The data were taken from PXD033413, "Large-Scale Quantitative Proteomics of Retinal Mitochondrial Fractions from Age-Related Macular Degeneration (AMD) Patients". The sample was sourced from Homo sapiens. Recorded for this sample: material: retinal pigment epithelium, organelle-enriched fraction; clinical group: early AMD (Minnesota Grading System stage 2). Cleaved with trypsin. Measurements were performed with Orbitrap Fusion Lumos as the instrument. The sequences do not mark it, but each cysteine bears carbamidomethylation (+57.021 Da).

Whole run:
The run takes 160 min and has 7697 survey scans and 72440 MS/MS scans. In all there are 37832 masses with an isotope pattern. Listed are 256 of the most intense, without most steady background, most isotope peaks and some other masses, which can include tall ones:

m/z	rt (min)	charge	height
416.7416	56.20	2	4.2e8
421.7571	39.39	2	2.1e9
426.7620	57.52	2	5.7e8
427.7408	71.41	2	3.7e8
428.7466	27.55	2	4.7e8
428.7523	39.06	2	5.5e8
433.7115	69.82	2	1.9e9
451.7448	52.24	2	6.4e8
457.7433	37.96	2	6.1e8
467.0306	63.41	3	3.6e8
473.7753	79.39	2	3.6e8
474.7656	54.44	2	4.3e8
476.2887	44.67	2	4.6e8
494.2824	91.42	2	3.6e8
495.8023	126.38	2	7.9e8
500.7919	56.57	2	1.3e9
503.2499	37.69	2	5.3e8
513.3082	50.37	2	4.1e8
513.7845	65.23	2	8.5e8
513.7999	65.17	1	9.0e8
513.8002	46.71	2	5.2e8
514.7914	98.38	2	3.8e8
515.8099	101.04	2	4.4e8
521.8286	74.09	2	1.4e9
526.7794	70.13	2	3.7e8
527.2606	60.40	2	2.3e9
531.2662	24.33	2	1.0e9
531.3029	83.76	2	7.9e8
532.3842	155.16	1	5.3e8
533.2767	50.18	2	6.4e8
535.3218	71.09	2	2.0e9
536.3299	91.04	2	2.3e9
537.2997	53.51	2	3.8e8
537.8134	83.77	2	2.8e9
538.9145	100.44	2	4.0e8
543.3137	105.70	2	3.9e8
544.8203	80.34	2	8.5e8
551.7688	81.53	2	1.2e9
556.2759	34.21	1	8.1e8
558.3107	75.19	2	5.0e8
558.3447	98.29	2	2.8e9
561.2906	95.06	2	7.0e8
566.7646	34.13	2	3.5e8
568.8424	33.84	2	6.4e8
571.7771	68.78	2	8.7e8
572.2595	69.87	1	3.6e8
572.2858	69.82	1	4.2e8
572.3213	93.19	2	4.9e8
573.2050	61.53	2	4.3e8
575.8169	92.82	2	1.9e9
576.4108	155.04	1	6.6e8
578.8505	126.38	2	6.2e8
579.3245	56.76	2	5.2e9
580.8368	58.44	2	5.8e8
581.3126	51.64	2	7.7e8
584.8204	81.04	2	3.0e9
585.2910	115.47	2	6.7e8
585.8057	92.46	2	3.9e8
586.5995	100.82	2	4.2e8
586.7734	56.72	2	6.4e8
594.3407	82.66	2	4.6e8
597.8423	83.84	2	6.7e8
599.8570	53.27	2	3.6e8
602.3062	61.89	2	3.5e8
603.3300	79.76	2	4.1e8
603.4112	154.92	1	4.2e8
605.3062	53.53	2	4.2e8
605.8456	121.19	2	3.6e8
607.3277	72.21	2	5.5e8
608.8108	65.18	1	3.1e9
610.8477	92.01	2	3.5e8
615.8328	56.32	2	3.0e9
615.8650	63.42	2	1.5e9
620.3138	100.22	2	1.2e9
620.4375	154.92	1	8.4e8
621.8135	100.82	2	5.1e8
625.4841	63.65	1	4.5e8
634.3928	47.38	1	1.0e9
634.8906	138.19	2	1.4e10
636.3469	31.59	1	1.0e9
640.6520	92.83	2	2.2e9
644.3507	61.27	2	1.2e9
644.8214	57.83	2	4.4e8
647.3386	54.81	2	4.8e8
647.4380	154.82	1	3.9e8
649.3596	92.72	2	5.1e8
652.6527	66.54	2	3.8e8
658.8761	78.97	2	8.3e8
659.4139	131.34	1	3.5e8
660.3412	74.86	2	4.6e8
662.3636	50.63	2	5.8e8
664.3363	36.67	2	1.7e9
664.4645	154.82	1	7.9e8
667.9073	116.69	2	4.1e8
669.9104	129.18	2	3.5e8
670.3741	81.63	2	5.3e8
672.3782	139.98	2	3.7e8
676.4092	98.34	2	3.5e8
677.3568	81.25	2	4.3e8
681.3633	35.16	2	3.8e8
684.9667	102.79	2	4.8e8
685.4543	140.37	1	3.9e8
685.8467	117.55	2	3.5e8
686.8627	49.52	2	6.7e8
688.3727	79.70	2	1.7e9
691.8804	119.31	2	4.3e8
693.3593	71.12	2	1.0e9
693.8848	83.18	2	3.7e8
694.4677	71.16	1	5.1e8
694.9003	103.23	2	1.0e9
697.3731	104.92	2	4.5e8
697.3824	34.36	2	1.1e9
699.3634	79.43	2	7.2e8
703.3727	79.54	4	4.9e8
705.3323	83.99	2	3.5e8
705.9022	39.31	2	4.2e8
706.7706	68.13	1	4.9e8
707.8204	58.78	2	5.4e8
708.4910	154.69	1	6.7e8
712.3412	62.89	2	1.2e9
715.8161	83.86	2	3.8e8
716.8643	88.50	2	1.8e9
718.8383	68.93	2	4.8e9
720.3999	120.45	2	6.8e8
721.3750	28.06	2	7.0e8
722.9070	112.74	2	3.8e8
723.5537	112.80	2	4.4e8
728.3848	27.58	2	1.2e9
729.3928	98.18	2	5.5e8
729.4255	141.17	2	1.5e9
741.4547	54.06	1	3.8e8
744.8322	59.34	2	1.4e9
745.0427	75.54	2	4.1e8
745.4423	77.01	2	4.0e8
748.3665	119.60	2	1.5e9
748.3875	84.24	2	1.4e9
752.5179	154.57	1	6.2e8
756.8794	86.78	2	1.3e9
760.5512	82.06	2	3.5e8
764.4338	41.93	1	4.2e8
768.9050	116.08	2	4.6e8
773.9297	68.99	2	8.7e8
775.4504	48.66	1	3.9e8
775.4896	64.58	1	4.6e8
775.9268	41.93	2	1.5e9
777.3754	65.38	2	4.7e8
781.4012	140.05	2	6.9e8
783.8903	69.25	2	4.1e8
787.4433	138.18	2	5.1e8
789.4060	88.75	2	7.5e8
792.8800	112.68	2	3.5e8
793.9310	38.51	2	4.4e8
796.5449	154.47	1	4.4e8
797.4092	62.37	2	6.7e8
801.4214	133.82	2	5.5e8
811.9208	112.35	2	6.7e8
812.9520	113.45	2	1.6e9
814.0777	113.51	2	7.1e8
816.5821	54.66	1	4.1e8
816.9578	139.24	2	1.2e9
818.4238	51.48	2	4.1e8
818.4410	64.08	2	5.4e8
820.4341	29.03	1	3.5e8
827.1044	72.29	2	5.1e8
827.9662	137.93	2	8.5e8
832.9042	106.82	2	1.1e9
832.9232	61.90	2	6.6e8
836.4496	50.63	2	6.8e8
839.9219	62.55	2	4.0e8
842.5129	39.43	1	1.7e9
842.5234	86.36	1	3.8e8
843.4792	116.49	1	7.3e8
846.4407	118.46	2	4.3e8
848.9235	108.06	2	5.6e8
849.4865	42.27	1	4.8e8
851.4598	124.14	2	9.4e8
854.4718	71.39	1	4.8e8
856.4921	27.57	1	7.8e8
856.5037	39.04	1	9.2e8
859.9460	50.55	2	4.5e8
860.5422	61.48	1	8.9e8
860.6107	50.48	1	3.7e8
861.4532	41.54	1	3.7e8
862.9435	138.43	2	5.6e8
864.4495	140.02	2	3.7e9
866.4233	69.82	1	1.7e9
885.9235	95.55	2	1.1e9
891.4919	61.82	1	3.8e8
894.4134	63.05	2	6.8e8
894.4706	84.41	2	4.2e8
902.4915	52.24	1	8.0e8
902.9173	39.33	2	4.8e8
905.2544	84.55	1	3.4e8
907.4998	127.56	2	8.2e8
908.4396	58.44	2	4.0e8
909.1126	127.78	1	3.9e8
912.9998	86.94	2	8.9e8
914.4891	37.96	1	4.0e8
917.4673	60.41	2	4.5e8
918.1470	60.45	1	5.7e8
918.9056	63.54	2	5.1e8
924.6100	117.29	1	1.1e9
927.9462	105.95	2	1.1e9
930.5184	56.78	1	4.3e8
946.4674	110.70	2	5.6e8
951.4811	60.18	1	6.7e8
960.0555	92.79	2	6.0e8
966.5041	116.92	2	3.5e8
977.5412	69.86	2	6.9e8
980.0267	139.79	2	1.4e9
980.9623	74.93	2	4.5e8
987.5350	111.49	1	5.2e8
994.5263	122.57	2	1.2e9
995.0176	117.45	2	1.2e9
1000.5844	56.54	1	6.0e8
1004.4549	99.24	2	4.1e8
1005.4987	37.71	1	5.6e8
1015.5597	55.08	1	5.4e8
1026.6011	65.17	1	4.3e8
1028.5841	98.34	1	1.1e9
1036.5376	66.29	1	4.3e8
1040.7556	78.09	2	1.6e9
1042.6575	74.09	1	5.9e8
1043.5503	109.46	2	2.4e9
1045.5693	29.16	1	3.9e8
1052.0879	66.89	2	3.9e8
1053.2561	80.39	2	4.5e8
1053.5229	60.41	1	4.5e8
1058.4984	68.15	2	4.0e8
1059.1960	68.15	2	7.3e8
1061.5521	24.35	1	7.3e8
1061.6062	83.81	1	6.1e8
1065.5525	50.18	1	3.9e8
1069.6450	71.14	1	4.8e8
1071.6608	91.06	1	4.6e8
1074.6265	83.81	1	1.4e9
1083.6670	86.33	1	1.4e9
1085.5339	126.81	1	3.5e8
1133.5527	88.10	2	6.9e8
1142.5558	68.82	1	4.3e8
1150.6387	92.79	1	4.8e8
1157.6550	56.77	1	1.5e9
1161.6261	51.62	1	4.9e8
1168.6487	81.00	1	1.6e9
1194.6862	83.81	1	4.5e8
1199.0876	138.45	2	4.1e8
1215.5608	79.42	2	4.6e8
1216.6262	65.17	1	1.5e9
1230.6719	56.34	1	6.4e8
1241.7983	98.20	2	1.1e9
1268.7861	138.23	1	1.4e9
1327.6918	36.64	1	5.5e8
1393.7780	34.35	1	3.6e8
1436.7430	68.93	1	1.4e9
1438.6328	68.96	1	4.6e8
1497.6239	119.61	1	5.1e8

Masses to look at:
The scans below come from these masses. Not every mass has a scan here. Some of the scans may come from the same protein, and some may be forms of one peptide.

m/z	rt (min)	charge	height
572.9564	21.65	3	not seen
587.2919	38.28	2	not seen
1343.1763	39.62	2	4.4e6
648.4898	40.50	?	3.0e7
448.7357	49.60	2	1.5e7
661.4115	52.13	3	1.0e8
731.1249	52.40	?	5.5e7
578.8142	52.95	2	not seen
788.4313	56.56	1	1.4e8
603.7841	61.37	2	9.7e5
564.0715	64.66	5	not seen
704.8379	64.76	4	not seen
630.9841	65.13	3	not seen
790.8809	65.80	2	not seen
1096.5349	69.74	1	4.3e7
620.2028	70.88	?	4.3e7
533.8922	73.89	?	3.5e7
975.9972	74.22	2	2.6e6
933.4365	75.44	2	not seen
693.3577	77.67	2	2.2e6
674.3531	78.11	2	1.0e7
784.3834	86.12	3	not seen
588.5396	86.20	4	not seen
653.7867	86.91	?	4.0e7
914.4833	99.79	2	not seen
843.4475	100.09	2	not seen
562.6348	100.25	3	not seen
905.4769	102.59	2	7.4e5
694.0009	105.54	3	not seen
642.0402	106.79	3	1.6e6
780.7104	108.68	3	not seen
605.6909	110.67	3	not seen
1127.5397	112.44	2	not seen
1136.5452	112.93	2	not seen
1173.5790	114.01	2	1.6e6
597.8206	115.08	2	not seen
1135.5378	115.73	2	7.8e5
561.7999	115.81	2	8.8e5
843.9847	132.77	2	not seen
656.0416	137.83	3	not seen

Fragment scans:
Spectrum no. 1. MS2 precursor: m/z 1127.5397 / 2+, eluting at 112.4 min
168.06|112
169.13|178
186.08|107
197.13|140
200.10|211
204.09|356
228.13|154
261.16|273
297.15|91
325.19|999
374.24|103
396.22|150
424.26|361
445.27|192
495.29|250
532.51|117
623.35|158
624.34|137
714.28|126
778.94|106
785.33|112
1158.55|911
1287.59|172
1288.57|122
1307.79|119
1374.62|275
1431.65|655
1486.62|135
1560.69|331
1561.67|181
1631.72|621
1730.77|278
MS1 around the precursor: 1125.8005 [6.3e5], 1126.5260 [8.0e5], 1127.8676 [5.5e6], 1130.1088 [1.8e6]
Ion assignments: 261.16 is y3; 374.24 is y4; 445.27 is y5; 1158.55 is y11; 1287.59 is y12; 1374.62 is y13; 1431.65 is y14; 1560.69 is y15; 1631.72 is y16; 200.10 is b2; 297.15 is b3; 396.22 is b4; 623.35 is b6; 169.13 is PV-CO internal; 197.13 is PV internal; 228.13 is VQ internal; 325.19 is QPV internal; 424.26 is PVQV internal; 495.29 is PVQVA internal
Shortlist:
* AQPVQVAEGSEPD[Dehydrated]GFWEALGGK: 0.75
* AQPVQVAEGSEPDGFWE[Dehydrated]ALGGK: 0.05
These differ only in where the modification sits.
Protein: Gelsolin (GSN, P06396)

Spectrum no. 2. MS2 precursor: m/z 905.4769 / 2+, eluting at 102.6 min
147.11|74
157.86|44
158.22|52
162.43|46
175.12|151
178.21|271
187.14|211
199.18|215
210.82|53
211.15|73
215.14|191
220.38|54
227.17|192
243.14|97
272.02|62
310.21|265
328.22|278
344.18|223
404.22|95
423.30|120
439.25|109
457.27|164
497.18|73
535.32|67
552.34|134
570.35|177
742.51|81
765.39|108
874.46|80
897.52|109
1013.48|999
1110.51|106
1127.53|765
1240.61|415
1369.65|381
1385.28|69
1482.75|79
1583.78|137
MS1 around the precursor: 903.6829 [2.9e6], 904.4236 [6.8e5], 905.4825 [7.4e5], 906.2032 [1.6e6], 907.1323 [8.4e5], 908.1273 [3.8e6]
Ion assignments: 175.12 is y1; 404.22 is y3; 1013.48 is y9; 1127.53 is y10; 1240.61 is y11; 1369.65 is y12; 1583.78 is y14; 227.17 is b2; 328.22 is b3; 570.35 is b5; 310.21 is b3-H2O; 423.30 is b4-H2O; 552.34 is b5-H2O; 199.18 is a2; 187.14 is IT-CO internal; 215.14 is IT internal; 243.14 is IE internal; 344.18 is TIE internal; 457.27 is ITIE internal
Shortlist:
* LITIEINPD[Dehydrated]CAAITQR: 0.80
Protein: Catechol O-methyltransferase (COMT, P21964), if the peptide is right

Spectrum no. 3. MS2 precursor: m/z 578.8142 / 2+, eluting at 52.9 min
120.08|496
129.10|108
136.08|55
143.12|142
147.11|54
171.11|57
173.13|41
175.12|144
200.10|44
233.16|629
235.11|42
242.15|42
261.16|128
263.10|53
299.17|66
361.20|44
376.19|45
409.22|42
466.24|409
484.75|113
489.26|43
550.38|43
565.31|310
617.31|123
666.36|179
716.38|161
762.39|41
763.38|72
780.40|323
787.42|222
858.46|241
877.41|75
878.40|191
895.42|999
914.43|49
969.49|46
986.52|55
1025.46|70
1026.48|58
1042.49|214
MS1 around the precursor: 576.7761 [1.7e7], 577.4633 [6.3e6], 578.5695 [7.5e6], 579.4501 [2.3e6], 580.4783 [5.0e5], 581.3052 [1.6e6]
Ion assignments: 175.12 is y1; 361.20 is y2; 489.26 is y3; 617.31 is y4; 716.38 is y5; 787.42 is y6; 858.46 is y7; 986.52 is y8; 171.11 is b2; 299.17 is b3; 969.49 is y8-NH3; 143.12 is a2; 242.15 is AAV internal
Shortlist:
* GLQAAVQQWR: 0.99
Protein: Nucleoside diphosphate-linked moiety X motif 6 (NUDT6, P53370)

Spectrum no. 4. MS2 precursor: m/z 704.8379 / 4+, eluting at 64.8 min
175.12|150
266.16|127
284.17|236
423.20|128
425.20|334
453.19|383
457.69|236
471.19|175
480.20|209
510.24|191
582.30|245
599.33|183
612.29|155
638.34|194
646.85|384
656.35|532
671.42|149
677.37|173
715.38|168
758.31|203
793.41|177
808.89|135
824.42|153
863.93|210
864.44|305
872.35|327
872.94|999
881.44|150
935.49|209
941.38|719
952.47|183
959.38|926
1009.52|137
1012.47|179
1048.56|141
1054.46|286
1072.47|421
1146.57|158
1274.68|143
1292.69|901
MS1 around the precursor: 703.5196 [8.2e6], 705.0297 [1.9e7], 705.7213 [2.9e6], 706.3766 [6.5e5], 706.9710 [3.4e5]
Ion assignments: 284.17 is y2; 599.33 is y5; 656.35 is y6; 793.41 is y7; 864.44 is y8; 935.49 is y9; 1048.56 is y10; 1292.69 is y12; 646.85 is y12++; 715.38 is y13++; 824.42 is y15++; 872.94 is y16++; 582.30 is y16+++; 423.20 is b4; 758.31 is b7; 872.35 is b8; 959.38 is b9; 1072.47 is b10; 1012.47 is b19++; 266.16 is y2-H2O; 638.34 is y12-NH3++; 863.93 is y16-H2O++; 941.38 is b9-H2O; 471.19 is b9-H2O++; 1054.46 is b10-H2O; 453.19 is PSMH internal
Shortlist:
* LGDHGYDNSLPSMHPFLAAHGPAFHK: 0.99
Protein: Bis(5'-adenosyl)-triphosphatase ENPP4 (ENPP4, Q9Y6X5)

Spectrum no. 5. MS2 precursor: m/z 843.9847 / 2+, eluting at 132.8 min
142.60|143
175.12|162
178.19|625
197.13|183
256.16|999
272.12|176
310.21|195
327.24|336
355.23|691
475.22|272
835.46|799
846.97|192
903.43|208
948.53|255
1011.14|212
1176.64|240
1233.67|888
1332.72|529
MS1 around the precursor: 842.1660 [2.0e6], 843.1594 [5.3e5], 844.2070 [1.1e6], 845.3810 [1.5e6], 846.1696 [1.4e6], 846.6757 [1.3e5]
Ion assignments: 835.46 is y7; 948.53 is y8; 1176.64 is y10; 1233.67 is y11; 1332.72 is y12; 256.16 is b3; 355.23 is b4; 327.24 is a4; 197.13 is PV internal; 310.21 is LPV internal; 475.22 is PVYD internal
Shortlist:
* AAIVVGVELPVYDITK: 0.90
Protein: Brain mitochondrial carrier protein 1 (SLC25A14, O95258) (or a close relative)

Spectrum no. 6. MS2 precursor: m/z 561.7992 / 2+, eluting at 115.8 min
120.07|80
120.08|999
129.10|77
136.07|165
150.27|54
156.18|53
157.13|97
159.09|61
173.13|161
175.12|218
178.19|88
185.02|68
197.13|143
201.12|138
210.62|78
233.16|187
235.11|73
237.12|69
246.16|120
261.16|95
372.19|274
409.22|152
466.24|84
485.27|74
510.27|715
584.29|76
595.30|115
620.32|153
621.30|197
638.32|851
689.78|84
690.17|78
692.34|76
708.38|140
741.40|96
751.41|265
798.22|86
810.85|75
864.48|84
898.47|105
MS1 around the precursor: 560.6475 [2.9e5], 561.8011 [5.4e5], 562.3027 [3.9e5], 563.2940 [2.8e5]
Ion assignments: 175.12 is y1; 246.16 is y2; 409.22 is y3; 510.27 is y4; 638.32 is y5; 751.41 is y6; 898.47 is y7; 372.19 is b3; 485.27 is b4; 620.32 is y5-H2O; 621.30 is y5-NH3; 197.13 is a2; 233.16 is LF-CO internal; 235.11 is YA internal; 261.16 is LF internal; 120.08 is imm F; 136.07 is imm Y
Shortlist:
* [Gln->pyro-Glu]-QLFLQTYAR: 0.99
Protein: Coatomer subunit alpha (COPA, P53621)

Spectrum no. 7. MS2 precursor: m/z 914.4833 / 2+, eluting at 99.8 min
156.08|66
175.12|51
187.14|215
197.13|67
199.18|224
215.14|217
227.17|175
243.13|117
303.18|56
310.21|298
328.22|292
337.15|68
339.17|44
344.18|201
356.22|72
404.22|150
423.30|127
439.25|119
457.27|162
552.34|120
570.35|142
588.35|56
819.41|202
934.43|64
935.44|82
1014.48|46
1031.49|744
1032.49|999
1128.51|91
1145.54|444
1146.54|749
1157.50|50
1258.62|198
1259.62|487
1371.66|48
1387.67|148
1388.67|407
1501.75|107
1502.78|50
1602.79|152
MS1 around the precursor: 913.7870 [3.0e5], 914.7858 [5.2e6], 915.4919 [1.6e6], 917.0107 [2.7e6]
Ion assignments: 175.12 is y1; 303.18 is y2; 404.22 is y3; 588.35 is y5; 819.41 is y7; 934.43 is y8; 1031.49 is y9; 1145.54 is y10; 1258.62 is y11; 1387.67 is y12; 227.17 is b2; 328.22 is b3; 570.35 is b5; 1128.51 is y10-NH3; 310.21 is b3-H2O; 423.30 is b4-H2O; 552.34 is b5-H2O; 199.18 is a2; 187.14 is IT-CO internal; 197.13 is IT-H2O internal; 215.14 is IT internal; 243.13 is IE internal; 344.18 is TIE internal; 356.22 is IEI internal; 457.27 is ITIE internal
Shortlist:
* LITIEINPDCAAITQR: 0.99
Protein: Catechol O-methyltransferase (COMT, P21964)

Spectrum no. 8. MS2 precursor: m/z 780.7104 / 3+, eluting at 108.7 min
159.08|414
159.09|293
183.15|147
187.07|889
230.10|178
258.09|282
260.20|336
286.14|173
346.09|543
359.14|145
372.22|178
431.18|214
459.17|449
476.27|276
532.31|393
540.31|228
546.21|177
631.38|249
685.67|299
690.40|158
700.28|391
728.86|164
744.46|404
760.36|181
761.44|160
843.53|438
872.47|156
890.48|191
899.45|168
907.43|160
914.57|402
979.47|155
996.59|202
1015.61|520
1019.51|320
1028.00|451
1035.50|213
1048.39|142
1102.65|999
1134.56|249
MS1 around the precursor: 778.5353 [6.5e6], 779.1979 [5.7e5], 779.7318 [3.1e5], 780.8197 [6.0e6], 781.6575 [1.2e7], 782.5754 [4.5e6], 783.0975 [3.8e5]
Ion assignments: 260.20 is y2; 476.27 is y4; 690.40 is y6; 761.44 is y7; 890.48 is y8; 899.45 is y17++; 979.47 is y18++; 1028.00 is y19++; 685.67 is y19+++; 187.07 is b2; 286.14 is b3; 872.47 is y8-H2O; 159.08 is a2; 359.14 is PCT internal
Shortlist:
* GEVPCTVTSASPLEEATLSELK + a sodium ion in place of a proton (+21.982 Da) (site open): 0.40
Protein: ATP synthase peripheral stalk subunit OSCP, mitochondrial (ATP5PO, P48047), if the peptide is right

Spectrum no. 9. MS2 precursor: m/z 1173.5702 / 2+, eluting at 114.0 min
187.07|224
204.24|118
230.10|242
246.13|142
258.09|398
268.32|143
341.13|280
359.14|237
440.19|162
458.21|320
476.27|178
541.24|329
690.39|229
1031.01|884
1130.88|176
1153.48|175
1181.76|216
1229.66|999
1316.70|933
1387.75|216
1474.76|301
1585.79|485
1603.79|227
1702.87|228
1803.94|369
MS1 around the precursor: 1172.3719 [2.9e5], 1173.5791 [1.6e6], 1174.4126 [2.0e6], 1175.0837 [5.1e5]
Ion assignments: 476.27 is y4; 690.39 is y6; 1229.66 is y11; 1316.70 is y12; 1387.75 is y13; 1474.76 is y14; 1603.79 is y15; 1702.87 is y16; 1803.94 is y17; 1031.01 is y19++; 187.07 is b2; 1585.79 is y15-H2O; 230.10 is PC-CO internal; 258.09 is PC internal; 341.13 is PCT-H2O internal; 359.14 is PCT internal
Shortlist:
* GEVPCTVT[Formyl]SASPLEEATLSELK: 0.85
Protein: ATP synthase peripheral stalk subunit OSCP, mitochondrial (ATP5PO, P48047)

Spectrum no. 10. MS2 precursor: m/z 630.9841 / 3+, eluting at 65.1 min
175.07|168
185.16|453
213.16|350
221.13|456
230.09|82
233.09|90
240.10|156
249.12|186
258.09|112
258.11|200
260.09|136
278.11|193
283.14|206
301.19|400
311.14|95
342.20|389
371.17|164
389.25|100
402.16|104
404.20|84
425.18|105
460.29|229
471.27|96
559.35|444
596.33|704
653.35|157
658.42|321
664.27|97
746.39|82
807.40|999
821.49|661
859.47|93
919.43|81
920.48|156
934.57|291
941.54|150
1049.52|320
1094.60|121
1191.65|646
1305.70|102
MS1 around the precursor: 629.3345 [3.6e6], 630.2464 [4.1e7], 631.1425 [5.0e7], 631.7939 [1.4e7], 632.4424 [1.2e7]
Ion assignments: 389.25 is y3; 460.29 is y4; 559.35 is y5; 658.42 is y6; 821.49 is y7; 934.57 is y8; 1094.60 is y9; 1191.65 is y10; 596.33 is y10++; 1305.70 is y11; 653.35 is y11++; 175.07 is b2; 258.11 is b3-H2O; 221.13 is TF-CO internal; 249.12 is TF internal; 278.11 is YN internal; 283.14 is FY-CO internal; 311.14 is FY internal; 371.17 is PCI internal; 425.18 is FYN internal
Shortlist:
* SSTFYNPCIYVVANKK: 0.99
Protein: Visual pigment-like receptor peropsin (RRH, O14718)
Probably mixed in: IVEIPFNSTNK, charge 2, m/z 631.34; its peaks: 213.16 is b2; 342.20 is b3; 807.40 is y7; 920.48 is y8; 1049.52 is y9

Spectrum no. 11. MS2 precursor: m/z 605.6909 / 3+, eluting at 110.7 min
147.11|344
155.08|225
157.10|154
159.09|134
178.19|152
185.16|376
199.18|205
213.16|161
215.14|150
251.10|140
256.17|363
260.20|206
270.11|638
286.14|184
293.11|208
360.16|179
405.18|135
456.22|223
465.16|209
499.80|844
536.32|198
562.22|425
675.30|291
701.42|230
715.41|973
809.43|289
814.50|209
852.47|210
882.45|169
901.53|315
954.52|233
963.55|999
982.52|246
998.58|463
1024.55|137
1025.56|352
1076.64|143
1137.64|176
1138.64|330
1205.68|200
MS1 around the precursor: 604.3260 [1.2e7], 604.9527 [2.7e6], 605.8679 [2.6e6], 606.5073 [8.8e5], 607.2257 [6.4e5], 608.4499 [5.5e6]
Compared with scan 5, the neutral mass is about 128.10 Da heavier. The peaks in common include scan 5's b3. Moved by the same mass: that scan's y7 to 963.55 (y8 here), y8 to 1076.64 (y9 here).
Ion assignments: 147.11 is y1; 963.55 is y8; 1076.64 is y9; 1205.68 is y10; 256.17 is b3
Shortlist:
* AAIVVGVELPVYDITKK: 0.90
Protein: Brain mitochondrial carrier protein 1 (SLC25A14, O95258) (or a close relative)
Probably mixed in: VLPSIVNEVLK, charge 2, m/z 605.87; its peaks: 213.16 is b2; 260.20 is y2; 701.42 is y6; 814.50 is y7; 901.53 is y8; 998.58 is y9

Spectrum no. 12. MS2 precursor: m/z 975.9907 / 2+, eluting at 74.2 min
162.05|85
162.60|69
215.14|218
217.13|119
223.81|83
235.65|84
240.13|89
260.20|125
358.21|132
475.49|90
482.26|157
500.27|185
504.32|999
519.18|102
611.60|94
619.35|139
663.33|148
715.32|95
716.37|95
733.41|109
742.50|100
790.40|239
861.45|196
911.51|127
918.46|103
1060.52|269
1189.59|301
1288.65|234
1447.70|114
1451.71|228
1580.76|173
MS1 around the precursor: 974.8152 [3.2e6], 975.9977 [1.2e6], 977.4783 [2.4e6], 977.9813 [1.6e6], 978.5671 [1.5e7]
Ion assignments: 260.20 is y2; 504.32 is y4; 619.35 is y5; 790.40 is y7; 861.45 is y8; 1189.59 is y11; 1288.65 is y12; 1451.71 is y13; 1580.76 is y14; 500.27 is b4; 663.33 is b5; 716.37 is y6-NH3; 482.26 is b4-H2O; 215.14 is a2; 358.21 is PFL internal
Shortlist:
* EIKEYVEAQAGNDPFLK: 0.99
Protein: Guanine nucleotide-binding protein G(I)/G(S)/G(O) subunit gamma-T2 (GNGT2, O14610)

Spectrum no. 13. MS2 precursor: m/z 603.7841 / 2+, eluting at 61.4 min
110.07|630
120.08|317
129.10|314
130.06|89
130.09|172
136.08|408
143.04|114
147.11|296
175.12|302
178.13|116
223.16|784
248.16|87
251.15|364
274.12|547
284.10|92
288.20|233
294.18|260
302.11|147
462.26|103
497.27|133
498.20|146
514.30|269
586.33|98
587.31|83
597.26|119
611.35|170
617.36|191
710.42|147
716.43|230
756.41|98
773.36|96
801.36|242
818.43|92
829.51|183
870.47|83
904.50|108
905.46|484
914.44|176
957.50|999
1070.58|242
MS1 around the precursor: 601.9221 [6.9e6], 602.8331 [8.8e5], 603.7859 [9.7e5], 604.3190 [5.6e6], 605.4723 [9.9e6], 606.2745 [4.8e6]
Ion assignments: 147.11 is y1; 248.16 is y2; 462.26 is y4; 818.43 is y7; 905.46 is y8; 302.11 is b2; 129.10 is y1-H2O; 130.09 is y1-NH3; 284.10 is b2-H2O; 274.12 is a2
Shortlist:
* DWSDQIDVTK: 0.99
Protein: Visual pigment-like receptor peropsin (RRH, O14718)

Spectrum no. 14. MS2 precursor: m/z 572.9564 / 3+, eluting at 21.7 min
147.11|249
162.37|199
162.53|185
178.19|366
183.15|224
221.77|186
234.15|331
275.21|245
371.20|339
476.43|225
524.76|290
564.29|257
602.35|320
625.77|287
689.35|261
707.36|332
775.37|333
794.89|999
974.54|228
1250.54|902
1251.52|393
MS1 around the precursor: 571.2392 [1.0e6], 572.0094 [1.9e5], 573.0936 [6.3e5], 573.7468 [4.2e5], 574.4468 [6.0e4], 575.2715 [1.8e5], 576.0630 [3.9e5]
Ion assignments: 147.11 is y1; 275.21 is y2; 602.35 is y5; 1250.54 is y10; 625.77 is y10++; 794.89 is y13++
Shortlist:
* KPLKPCCACPETKK: 0.90
Protein: Cytochrome c oxidase copper chaperone (COX17, Q14061)

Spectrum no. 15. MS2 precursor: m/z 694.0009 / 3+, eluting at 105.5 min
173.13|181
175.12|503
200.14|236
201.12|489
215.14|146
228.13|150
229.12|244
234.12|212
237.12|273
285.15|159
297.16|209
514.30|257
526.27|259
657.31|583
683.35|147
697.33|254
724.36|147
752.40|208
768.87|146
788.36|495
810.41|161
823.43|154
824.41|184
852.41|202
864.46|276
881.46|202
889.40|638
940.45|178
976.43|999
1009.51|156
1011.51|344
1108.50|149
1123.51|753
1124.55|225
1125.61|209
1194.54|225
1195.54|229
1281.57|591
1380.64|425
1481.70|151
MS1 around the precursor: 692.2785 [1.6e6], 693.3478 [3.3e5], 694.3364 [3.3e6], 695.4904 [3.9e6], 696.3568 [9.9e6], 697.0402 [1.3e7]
Ion assignments: 175.12 is y1; 526.27 is y4; 657.31 is y5; 788.36 is y6; 889.40 is y7; 976.43 is y8; 1123.51 is y9; 1194.54 is y10; 1281.57 is y11; 1380.64 is y12; 768.87 is y14++; 940.45 is y17++; 201.12 is b2; 297.16 is b3-H2O; 173.13 is a2; 285.15 is QGV internal; 1195.54 is y10 isotope
Shortlist:
* LSNTQGVVSAFSTMMS[Formyl]VHR: 0.85
Protein: ATP synthase peripheral stalk subunit OSCP, mitochondrial (ATP5PO, P48047)

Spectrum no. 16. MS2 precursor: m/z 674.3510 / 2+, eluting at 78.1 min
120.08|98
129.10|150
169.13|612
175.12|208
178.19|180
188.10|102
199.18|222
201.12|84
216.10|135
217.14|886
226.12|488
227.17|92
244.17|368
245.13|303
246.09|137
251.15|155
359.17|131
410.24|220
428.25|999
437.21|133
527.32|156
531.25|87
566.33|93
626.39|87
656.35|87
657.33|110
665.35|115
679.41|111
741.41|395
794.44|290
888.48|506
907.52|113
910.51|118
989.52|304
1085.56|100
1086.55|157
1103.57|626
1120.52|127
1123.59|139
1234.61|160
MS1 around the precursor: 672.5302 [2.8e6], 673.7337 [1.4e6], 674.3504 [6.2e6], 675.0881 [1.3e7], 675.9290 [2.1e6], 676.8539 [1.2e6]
Ion assignments: -
Shortlist: no reliable match

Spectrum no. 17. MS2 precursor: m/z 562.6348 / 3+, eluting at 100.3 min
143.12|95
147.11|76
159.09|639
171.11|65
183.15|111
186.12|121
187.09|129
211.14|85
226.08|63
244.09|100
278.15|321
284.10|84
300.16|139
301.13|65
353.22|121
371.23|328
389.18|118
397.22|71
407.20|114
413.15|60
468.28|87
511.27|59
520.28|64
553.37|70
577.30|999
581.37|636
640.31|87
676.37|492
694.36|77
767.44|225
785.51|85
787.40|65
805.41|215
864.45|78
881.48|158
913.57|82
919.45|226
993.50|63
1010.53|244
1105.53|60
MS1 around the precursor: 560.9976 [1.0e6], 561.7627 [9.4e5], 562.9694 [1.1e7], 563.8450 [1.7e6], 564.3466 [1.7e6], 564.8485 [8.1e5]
Ion assignments: 147.11 is y1; 278.15 is y2; 407.20 is y3; 520.28 is y4; 577.30 is y5; 676.37 is y6; 805.41 is y7; 919.45 is y8; 1105.53 is y9; 371.23 is b3; 468.28 is b4; 581.37 is b5; 767.44 is b6; 881.48 is b7; 1010.53 is b8; 389.18 is y3-H2O; 787.40 is y7-H2O; 353.22 is b3-H2O; 864.45 is b7-NH3; 993.50 is b8-NH3; 553.37 is a5; 143.12 is GL-CO internal; 171.11 is GL internal; 183.15 is PI-CO internal; 211.14 is PI internal; 226.08 is NE-H2O internal; 244.09 is NE internal; 300.16 is GLE internal; 301.13 is WN internal; 397.22 is PIW internal; 511.27 is PIWN internal; 640.31 is PIWNE internal; 159.09 is imm W
Shortlist:
* KLEPIWNEVGLEMK: 0.99
Protein: Protein disulfide-isomerase TMX3 (TMX3, Q96JJ7)

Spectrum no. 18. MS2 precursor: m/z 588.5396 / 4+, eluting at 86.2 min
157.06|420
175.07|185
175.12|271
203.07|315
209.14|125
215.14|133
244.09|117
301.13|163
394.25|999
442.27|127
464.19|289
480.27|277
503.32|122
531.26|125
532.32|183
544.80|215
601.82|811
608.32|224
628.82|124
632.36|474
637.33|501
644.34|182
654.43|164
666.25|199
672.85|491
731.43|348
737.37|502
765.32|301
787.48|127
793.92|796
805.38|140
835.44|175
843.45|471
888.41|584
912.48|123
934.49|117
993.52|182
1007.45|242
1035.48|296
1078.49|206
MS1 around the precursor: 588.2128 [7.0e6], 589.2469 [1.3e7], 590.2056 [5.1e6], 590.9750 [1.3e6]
Ion assignments: 175.12 is y1; 532.32 is y4; 787.48 is y6; 394.25 is y6++; 480.27 is y8++; 544.80 is y9++; 601.82 is y10++; 637.33 is y11++; 672.85 is y12++; 737.37 is y13++; 793.92 is y14++; 843.45 is y15++; 608.32 is y16+++; 993.52 is y17++; 203.07 is b2; 666.25 is b5; 765.32 is b6; 1007.45 is b8; 1078.49 is b9; 628.82 is y11-NH3++; 175.07 is a2; 244.09 is NE internal; 301.13 is YH internal; 464.19 is YYH internal
Shortlist:
* SDYYHVLEAANEGDVRPFIR: 0.99
Protein: Protein adenylyltransferase FICD (FICD, Q9BVA6)

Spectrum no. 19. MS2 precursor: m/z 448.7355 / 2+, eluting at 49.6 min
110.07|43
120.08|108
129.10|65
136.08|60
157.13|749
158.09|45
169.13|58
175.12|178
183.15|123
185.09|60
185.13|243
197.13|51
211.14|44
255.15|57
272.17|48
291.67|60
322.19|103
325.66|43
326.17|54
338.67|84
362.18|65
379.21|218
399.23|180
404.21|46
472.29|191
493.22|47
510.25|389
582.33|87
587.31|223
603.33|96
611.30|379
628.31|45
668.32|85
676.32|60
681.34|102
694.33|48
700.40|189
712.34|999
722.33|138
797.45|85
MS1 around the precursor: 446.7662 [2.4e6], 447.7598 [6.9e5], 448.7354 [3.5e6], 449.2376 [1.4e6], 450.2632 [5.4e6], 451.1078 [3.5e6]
Ion assignments: 175.12 is y1; 322.19 is y2; 379.21 is y3; 510.25 is y4; 611.30 is y5; 712.34 is y6; 185.13 is b2; 158.09 is y1-NH3; 362.18 is y3-NH3; 493.22 is y4-NH3; 694.33 is y6-H2O; 404.21 is y7-H2O++; 157.13 is a2; 120.08 is imm F
Shortlist:
* ALTTMGFR: 0.99
Protein: Sorcin (SRI, P30626)
Probably mixed in: VPLDLSPR, charge 2, m/z 448.76; its peaks: 197.13 is b2; 272.17 is y2; 472.29 is y4; 587.31 is y5; 700.40 is y6; 797.45 is y7

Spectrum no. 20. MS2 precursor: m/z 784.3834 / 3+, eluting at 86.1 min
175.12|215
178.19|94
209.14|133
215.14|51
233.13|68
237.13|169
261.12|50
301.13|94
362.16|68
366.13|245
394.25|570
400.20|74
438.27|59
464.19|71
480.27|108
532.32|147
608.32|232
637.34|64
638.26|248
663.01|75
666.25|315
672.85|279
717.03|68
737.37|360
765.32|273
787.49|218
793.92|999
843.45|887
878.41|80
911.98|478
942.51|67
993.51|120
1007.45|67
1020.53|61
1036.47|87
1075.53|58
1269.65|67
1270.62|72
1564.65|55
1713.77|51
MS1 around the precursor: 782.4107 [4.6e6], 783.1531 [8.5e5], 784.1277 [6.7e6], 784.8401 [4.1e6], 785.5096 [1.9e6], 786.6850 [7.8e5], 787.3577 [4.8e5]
The same neutral mass as scan 18, at another charge and at about the same time. Shared peaks include that scan's y6++, y8++, y11++, y12++, y13++, y14++, y15++ and y17++.
Ion assignments: 175.12 is y1; 532.32 is y4; 787.49 is y6; 394.25 is y6++; 480.27 is y8++; 637.34 is y11++; 672.85 is y12++; 737.37 is y13++; 793.92 is y14++; 843.45 is y15++; 911.98 is y16++; 993.51 is y17++; 717.03 is y18+++; 366.13 is b3; 666.25 is b5; 765.32 is b6; 878.41 is b7; 1007.45 is b8; 1564.65 is b14; 942.51 is y8-NH3; 638.26 is a5; 209.14 is HV-CO internal; 237.13 is HV internal; 301.13 is YH internal; 400.20 is YHV internal; 464.19 is YYH internal
Shortlist:
* SDYYHVLEAANEGDVRPFIR: 0.99
Protein: Protein adenylyltransferase FICD (FICD, Q9BVA6)

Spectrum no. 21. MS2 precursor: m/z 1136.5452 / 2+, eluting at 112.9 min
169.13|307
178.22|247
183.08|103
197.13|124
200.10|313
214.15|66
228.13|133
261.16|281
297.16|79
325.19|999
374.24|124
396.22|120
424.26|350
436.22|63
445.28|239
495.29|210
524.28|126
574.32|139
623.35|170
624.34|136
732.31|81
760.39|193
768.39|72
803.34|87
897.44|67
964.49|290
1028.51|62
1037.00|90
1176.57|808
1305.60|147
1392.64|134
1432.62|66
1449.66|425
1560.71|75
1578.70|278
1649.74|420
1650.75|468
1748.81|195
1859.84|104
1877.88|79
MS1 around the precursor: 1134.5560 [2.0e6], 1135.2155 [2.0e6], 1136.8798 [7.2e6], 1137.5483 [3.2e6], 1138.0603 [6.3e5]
Ion assignments: 261.16 is y3; 374.24 is y4; 445.28 is y5; 574.32 is y6; 760.39 is y7; 964.49 is y9; 1176.57 is y11; 1305.60 is y12; 1392.64 is y13; 1449.66 is y14; 1578.70 is y15; 1649.74 is y16; 1748.81 is y17; 1037.00 is y20++; 200.10 is b2; 297.16 is b3; 396.22 is b4; 524.28 is b5; 623.35 is b6; 1560.71 is y15-H2O; 1859.84 is y18-NH3; 183.08 is b2-NH3; 169.13 is PV-CO internal; 197.13 is PV internal; 228.13 is VQ internal; 325.19 is QPV internal; 424.26 is PVQV internal; 495.29 is PVQVA internal; 1650.75 is y16 isotope
Shortlist:
* AQPVQVAEGSEPDGFWEALGGK: 0.99
Protein: Gelsolin (GSN, P06396)

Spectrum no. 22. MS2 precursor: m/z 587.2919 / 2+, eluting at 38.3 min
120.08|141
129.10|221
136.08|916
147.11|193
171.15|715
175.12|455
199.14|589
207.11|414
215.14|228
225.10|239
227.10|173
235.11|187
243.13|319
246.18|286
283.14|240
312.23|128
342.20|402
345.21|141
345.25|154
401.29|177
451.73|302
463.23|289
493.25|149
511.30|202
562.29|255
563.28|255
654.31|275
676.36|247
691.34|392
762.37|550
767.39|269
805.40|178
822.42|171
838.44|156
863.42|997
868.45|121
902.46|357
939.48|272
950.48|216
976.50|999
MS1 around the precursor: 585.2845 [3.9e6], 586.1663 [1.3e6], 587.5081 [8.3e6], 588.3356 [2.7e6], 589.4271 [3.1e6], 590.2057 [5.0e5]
Ion assignments: 147.11 is y1; 654.31 is y6; 767.39 is y7; 838.44 is y8; 939.48 is y9; 235.11 is b2; 129.10 is y1-H2O; 207.11 is a2; 136.08 is imm Y
Shortlist:
* YATALYS[Formyl]AASK: 0.35
* YATALYSAAS[Formyl]K: 0.35
These differ only in where the modification sits.
Protein: ATP synthase peripheral stalk subunit OSCP, mitochondrial (ATP5PO, P48047), if the peptide is right

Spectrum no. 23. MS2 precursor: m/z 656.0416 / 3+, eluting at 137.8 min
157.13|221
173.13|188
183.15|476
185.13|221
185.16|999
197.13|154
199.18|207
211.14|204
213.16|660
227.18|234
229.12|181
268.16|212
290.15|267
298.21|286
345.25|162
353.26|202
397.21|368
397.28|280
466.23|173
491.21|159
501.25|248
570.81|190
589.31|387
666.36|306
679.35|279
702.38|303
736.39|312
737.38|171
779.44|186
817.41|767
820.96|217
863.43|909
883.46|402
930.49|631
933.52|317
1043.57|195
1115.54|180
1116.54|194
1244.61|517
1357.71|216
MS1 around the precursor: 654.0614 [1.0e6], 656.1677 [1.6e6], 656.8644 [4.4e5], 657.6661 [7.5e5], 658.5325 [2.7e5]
Ion assignments: 863.43 is y8; 1244.61 is y11; 1357.71 is y12; 679.35 is y12++; 820.96 is y15++; 213.16 is b2; 397.28 is b4; 185.16 is a2; 298.21 is ILA internal
Shortlist:
* VILALVLPFHPYVENGGK: 0.90
Protein: Isoform 2 of Protein-L-histidine N-pros-methyltransferase (METTL9, Q9H1A3-2)

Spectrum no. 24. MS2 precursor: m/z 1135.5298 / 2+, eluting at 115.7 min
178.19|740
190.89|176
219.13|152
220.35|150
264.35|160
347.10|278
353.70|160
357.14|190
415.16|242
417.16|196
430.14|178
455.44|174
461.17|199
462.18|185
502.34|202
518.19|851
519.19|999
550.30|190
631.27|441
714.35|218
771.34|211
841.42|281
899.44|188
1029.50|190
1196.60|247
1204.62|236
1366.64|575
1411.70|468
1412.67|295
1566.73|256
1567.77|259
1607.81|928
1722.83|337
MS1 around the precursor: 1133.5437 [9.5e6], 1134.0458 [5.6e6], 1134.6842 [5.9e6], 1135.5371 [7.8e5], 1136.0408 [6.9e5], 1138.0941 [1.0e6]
Ion assignments: 550.30 is y4; 841.42 is y6; 1196.60 is y9; 1411.70 is y11; 1607.81 is y13; 1722.83 is y14; 347.10 is b3; 430.14 is b4-H2O
Shortlist:
* DACTVDPVTNQNLQYFLDR with an M+1 precursor: 0.90
Protein: [Pyruvate dehydrogenase (acetyl-transferring)] kinase isozyme 4, mitochondrial (PDK4, Q16654)

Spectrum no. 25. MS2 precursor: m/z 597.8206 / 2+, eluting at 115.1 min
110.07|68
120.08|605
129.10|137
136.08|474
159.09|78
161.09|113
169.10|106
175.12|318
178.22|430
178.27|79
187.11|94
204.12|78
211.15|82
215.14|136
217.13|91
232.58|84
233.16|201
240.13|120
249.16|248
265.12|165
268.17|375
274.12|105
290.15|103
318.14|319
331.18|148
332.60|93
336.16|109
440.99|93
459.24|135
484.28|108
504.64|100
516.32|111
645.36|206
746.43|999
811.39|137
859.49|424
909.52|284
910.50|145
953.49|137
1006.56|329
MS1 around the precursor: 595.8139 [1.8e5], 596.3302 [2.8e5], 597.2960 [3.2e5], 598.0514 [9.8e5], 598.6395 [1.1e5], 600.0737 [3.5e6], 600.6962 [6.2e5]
Ion assignments: 175.12 is y1; 290.15 is y2; 516.32 is y4; 645.36 is y5; 859.49 is y7; 1006.56 is y8; 336.16 is b3; 318.14 is b3-H2O; 161.09 is a2; 120.08 is imm F
Shortlist:
* TSFLTELIDR: 0.99
Protein: Serine/threonine-protein kinase 25 (STK25, O00506)

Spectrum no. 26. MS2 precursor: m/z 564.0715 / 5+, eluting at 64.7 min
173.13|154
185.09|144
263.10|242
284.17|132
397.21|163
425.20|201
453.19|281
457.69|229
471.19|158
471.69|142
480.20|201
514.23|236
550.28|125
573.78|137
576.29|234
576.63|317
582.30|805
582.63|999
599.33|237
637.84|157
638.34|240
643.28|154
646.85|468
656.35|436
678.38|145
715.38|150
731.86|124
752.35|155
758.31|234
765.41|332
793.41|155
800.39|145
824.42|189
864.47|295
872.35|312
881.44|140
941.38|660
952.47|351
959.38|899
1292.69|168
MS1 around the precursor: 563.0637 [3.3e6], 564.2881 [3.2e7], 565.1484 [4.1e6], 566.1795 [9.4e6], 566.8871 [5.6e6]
The same neutral mass as scan 4, in a different charge state and at about the same time. The peaks in common include that scan's y5, y6, y7, y12, y12++, y13++, y15++ and y16+++.
Ion assignments: 284.17 is y2; 599.33 is y5; 656.35 is y6; 793.41 is y7; 397.21 is y7++; 1292.69 is y12; 646.85 is y12++; 715.38 is y13++; 824.42 is y15++; 582.30 is y16+++; 643.28 is b6; 758.31 is b7; 872.35 is b8; 959.38 is b9; 941.38 is b9-H2O; 471.19 is b9-H2O++; 471.69 is b9-NH3++; 185.09 is PS internal; 453.19 is PSMH internal; 582.63 is y16+++ isotope
Shortlist:
* LGDHGYDNSLPSMHPFLAAHGPAFHK: 0.90
Protein: Bis(5'-adenosyl)-triphosphatase ENPP4 (ENPP4, Q9Y6X5)

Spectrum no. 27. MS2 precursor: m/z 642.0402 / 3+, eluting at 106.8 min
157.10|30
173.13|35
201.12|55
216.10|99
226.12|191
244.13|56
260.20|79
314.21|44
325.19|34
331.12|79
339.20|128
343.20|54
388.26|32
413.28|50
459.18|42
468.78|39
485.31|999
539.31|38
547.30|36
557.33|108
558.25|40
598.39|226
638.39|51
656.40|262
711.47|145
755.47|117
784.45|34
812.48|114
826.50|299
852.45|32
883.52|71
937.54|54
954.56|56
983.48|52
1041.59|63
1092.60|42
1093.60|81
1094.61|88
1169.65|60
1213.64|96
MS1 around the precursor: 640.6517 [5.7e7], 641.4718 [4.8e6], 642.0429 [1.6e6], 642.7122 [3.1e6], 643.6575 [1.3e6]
Ion assignments: 260.20 is y2; 388.26 is y3; 485.31 is y4; 598.39 is y5; 711.47 is y6; 826.50 is y7; 954.56 is y8; 1041.59 is y9; 1169.65 is y11; 244.13 is b2; 343.20 is b3; 557.33 is b5; 656.40 is b6; 755.47 is b7; 812.48 is b8; 883.52 is b9; 1213.64 is b12; 937.54 is y8-NH3; 468.78 is y8-H2O++; 226.12 is b2-H2O; 325.19 is b3-H2O; 539.31 is b5-H2O; 638.39 is b6-H2O; 157.10 is VG internal; 173.13 is VT-CO internal; 201.12 is VT internal; 216.10 is SQ internal; 314.21 is VTL internal; 331.12 is SQD internal; 339.20 is IPQ internal; 413.28 is VTLV internal
Shortlist:
* DKVTLVVGASQDIIPQLK: 0.99
Protein: Catechol O-methyltransferase (COMT, P21964)

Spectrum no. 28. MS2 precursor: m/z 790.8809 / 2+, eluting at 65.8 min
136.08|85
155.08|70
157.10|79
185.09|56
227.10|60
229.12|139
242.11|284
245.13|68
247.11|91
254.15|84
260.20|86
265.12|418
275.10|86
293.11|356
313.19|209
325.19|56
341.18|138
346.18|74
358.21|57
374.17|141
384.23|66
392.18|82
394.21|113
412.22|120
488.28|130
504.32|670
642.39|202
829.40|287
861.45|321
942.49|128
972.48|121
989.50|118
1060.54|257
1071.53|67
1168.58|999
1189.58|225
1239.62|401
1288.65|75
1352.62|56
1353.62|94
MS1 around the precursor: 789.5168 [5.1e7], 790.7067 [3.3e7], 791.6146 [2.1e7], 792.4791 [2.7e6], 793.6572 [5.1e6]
Compared with scan 12, the neutral mass is about 370.22 Da lighter. The peaks in common include that scan's y2, y4, y8, y11 and y12. Moved by the same mass: scan 12's b5 to 293.11 (b2 here).
Ion assignments: 260.20 is y2; 504.32 is y4; 861.45 is y8; 989.50 is y9; 1060.54 is y10; 1189.58 is y11; 1288.65 is y12; 293.11 is b2; 392.18 is b3; 972.48 is y9-NH3; 275.10 is b2-H2O; 374.17 is b3-H2O; 265.12 is a2; 229.12 is VE internal; 245.13 is PF internal; 358.21 is PFL internal; 136.08 is imm Y
Shortlist:
* EYVEAQAGNDPFLK: 0.99
Protein: Guanine nucleotide-binding protein G(I)/G(S)/G(O) subunit gamma-T2 (GNGT2, O14610)

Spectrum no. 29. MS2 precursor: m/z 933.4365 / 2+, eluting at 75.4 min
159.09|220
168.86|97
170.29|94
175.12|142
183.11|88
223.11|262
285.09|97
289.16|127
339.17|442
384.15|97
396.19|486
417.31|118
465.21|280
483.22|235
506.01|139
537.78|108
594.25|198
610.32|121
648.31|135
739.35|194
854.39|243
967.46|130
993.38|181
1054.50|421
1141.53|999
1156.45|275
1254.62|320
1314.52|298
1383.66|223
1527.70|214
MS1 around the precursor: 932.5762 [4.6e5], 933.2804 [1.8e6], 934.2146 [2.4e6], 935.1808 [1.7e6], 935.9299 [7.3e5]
Ion assignments: 610.32 is y4; 739.35 is y5; 854.39 is y6; 967.46 is y7; 1054.50 is y8; 1141.53 is y9; 1254.62 is y10; 1383.66 is y11; 1527.70 is y13; 339.17 is b3; 396.19 is b4; 483.22 is b5; 465.21 is b5-H2O; 594.25 is b6-H2O; 183.11 is a2
Shortlist:
* [Gln->pyro-Glu]-QVQGSEISSIDEFCRK: 0.99
Protein: Vacuolar protein sorting-associated protein 28 homolog (VPS28, Q9UK41)

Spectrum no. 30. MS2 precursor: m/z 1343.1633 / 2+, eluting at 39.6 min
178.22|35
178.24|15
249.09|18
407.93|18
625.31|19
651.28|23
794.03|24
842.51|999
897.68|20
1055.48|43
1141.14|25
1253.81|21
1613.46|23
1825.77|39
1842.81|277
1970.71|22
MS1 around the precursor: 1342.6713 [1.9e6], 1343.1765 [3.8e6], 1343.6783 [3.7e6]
Ion assignments: -
Shortlist: unassigned

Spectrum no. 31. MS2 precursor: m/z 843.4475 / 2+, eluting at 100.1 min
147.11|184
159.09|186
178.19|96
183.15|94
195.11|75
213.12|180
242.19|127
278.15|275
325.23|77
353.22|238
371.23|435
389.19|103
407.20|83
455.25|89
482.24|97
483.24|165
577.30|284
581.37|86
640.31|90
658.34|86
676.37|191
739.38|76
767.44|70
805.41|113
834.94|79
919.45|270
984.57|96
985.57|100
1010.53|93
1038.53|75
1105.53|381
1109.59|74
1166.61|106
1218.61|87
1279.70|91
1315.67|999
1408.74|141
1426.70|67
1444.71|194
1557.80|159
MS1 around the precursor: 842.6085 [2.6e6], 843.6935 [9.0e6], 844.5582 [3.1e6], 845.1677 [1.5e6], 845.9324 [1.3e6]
Same neutral mass as scan 17, at another charge and at about the same time. Shared peaks include that scan's y1, y2, y3, y5, y6, y7, y8 and y9.
Ion assignments: 147.11 is y1; 278.15 is y2; 407.20 is y3; 577.30 is y5; 676.37 is y6; 805.41 is y7; 919.45 is y8; 1105.53 is y9; 1218.61 is y10; 1315.67 is y11; 658.34 is y11++; 1444.71 is y12; 1557.80 is y13; 242.19 is b2; 371.23 is b3; 581.37 is b5; 767.44 is b6; 1010.53 is b8; 1109.59 is b9; 1166.61 is b10; 1279.70 is b11; 1408.74 is b12; 389.19 is y3-H2O; 1426.70 is y12-H2O; 353.22 is b3-H2O; 834.94 is precursor-NH3++; 640.31 is PIWNE internal; 739.38 is PIWNEV internal; 159.09 is imm W
Shortlist:
* KLEPIWNEVGLEMK: 0.99
Protein: Protein disulfide-isomerase TMX3 (TMX3, Q96JJ7)

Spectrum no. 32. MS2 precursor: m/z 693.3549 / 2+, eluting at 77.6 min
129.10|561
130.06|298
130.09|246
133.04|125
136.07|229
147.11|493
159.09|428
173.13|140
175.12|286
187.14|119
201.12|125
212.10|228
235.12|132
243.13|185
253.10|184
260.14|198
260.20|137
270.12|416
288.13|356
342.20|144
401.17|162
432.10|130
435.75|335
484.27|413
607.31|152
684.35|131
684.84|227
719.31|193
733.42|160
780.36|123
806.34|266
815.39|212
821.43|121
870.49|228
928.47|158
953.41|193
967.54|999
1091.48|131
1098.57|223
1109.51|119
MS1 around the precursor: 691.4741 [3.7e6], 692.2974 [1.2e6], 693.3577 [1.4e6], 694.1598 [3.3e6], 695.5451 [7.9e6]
Ion assignments: 147.11 is y1; 260.20 is y2; 733.42 is y6; 870.49 is y7; 435.75 is y7++; 967.54 is y8; 484.27 is y8++; 1098.57 is y9; 288.13 is b2; 129.10 is y1-H2O; 130.09 is y1-NH3; 270.12 is b2-H2O; 401.17 is b3-H2O; 260.14 is a2; 684.35 is precursor-H2O++; 684.84 is precursor-NH3++; 235.12 is PH internal; 133.04 is imm C(cam); 159.09 is imm W
Shortlist:
* WTMPHCVLTLK: 0.99
Protein: Lysophospholipid acyltransferase 5 (LPCAT3, Q6P1A2)

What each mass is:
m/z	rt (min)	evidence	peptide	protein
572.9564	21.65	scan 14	KPLKPCCACPETKK	COX17
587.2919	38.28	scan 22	YATALYS[Formyl]AASK (only a guess)	ATP5PO, if the peptide is right
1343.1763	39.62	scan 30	unlabelled	-
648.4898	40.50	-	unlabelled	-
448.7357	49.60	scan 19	ALTTMGFR	SRI
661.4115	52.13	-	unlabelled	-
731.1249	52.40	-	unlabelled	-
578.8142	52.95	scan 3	GLQAAVQQWR	NUDT6
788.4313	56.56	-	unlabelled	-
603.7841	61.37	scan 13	DWSDQIDVTK	RRH
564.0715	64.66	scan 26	LGDHGYDNSLPSMHPFLAAHGPAFHK	ENPP4
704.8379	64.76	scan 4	LGDHGYDNSLPSMHPFLAAHGPAFHK	ENPP4
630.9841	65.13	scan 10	SSTFYNPCIYVVANKK	RRH
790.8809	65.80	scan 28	EYVEAQAGNDPFLK	GNGT2
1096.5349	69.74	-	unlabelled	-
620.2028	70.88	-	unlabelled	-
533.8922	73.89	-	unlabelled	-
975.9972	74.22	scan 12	EIKEYVEAQAGNDPFLK	GNGT2
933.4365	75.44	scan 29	[Gln->pyro-Glu]-QVQGSEISSIDEFCRK	VPS28
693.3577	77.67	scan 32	WTMPHCVLTLK	LPCAT3
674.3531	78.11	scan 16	unlabelled	-
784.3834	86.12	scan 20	SDYYHVLEAANEGDVRPFIR	FICD
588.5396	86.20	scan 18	SDYYHVLEAANEGDVRPFIR	FICD
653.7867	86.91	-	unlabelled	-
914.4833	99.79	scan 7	LITIEINPDCAAITQR	COMT
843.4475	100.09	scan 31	KLEPIWNEVGLEMK	TMX3
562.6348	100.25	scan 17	KLEPIWNEVGLEMK	TMX3
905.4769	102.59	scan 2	LITIEINPD[Dehydrated]CAAITQR (uncertain)	COMT, if the peptide is right
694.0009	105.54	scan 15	LSNTQGVVSAFSTMMS[Formyl]VHR	ATP5PO
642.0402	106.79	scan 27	DKVTLVVGASQDIIPQLK	COMT
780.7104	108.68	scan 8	GEVPCTVTSASPLEEATLSELK with a sodium ion in place of a proton (+21.982 Da) (unlocalised) (only a guess)	ATP5PO, if the peptide is right
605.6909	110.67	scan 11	AAIVVGVELPVYDITKK	SLC25A14 (or a close relative)
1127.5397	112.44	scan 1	AQPVQVAEGSEPD[Dehydrated]GFWEALGGK (site uncertain)	GSN
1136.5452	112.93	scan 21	AQPVQVAEGSEPDGFWEALGGK	GSN
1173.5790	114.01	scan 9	GEVPCTVT[Formyl]SASPLEEATLSELK	ATP5PO
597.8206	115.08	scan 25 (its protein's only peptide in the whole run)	TSFLTELIDR	STK25 (rests on one peptide)
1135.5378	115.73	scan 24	DACTVDPVTNQNLQYFLDR with an M+1 precursor	PDK4
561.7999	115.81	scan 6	[Gln->pyro-Glu]-QLFLQTYAR	COPA
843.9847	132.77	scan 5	AAIVVGVELPVYDITK	SLC25A14 (or a close relative)
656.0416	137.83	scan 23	VILALVLPFHPYVENGGK	METTL9

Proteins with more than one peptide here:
- Scans 5 and 11: 2 peptides of Brain mitochondrial carrier protein 1 (SLC25A14, O95258). These scans cover residues 207-223 of its 325 residues. Each could also come from a close relative.
- Scans 7 and 27: 2 peptides of Catechol O-methyltransferase (COMT, P21964). These scans cover residues 136-151 and 160-177 of its 271 residues. Scan 2 may belong here too.
- Scans 9 and 15: 2 peptides of ATP synthase peripheral stalk subunit OSCP, mitochondrial (ATP5PO, P48047). These scans cover residues 118-158 of its 213 residues. Scans 8 and 22 may belong here too.
- Scans 10 and 13: 2 peptides of Visual pigment-like receptor peropsin (RRH, O14718). These scans cover residues 231-240 and 285-300 of its 337 residues.
- Scans 12 and 28: 2 peptides of Guanine nucleotide-binding protein G(I)/G(S)/G(O) subunit gamma-T2 (GNGT2, O14610). These scans cover residues 35-51 of its 69 residues.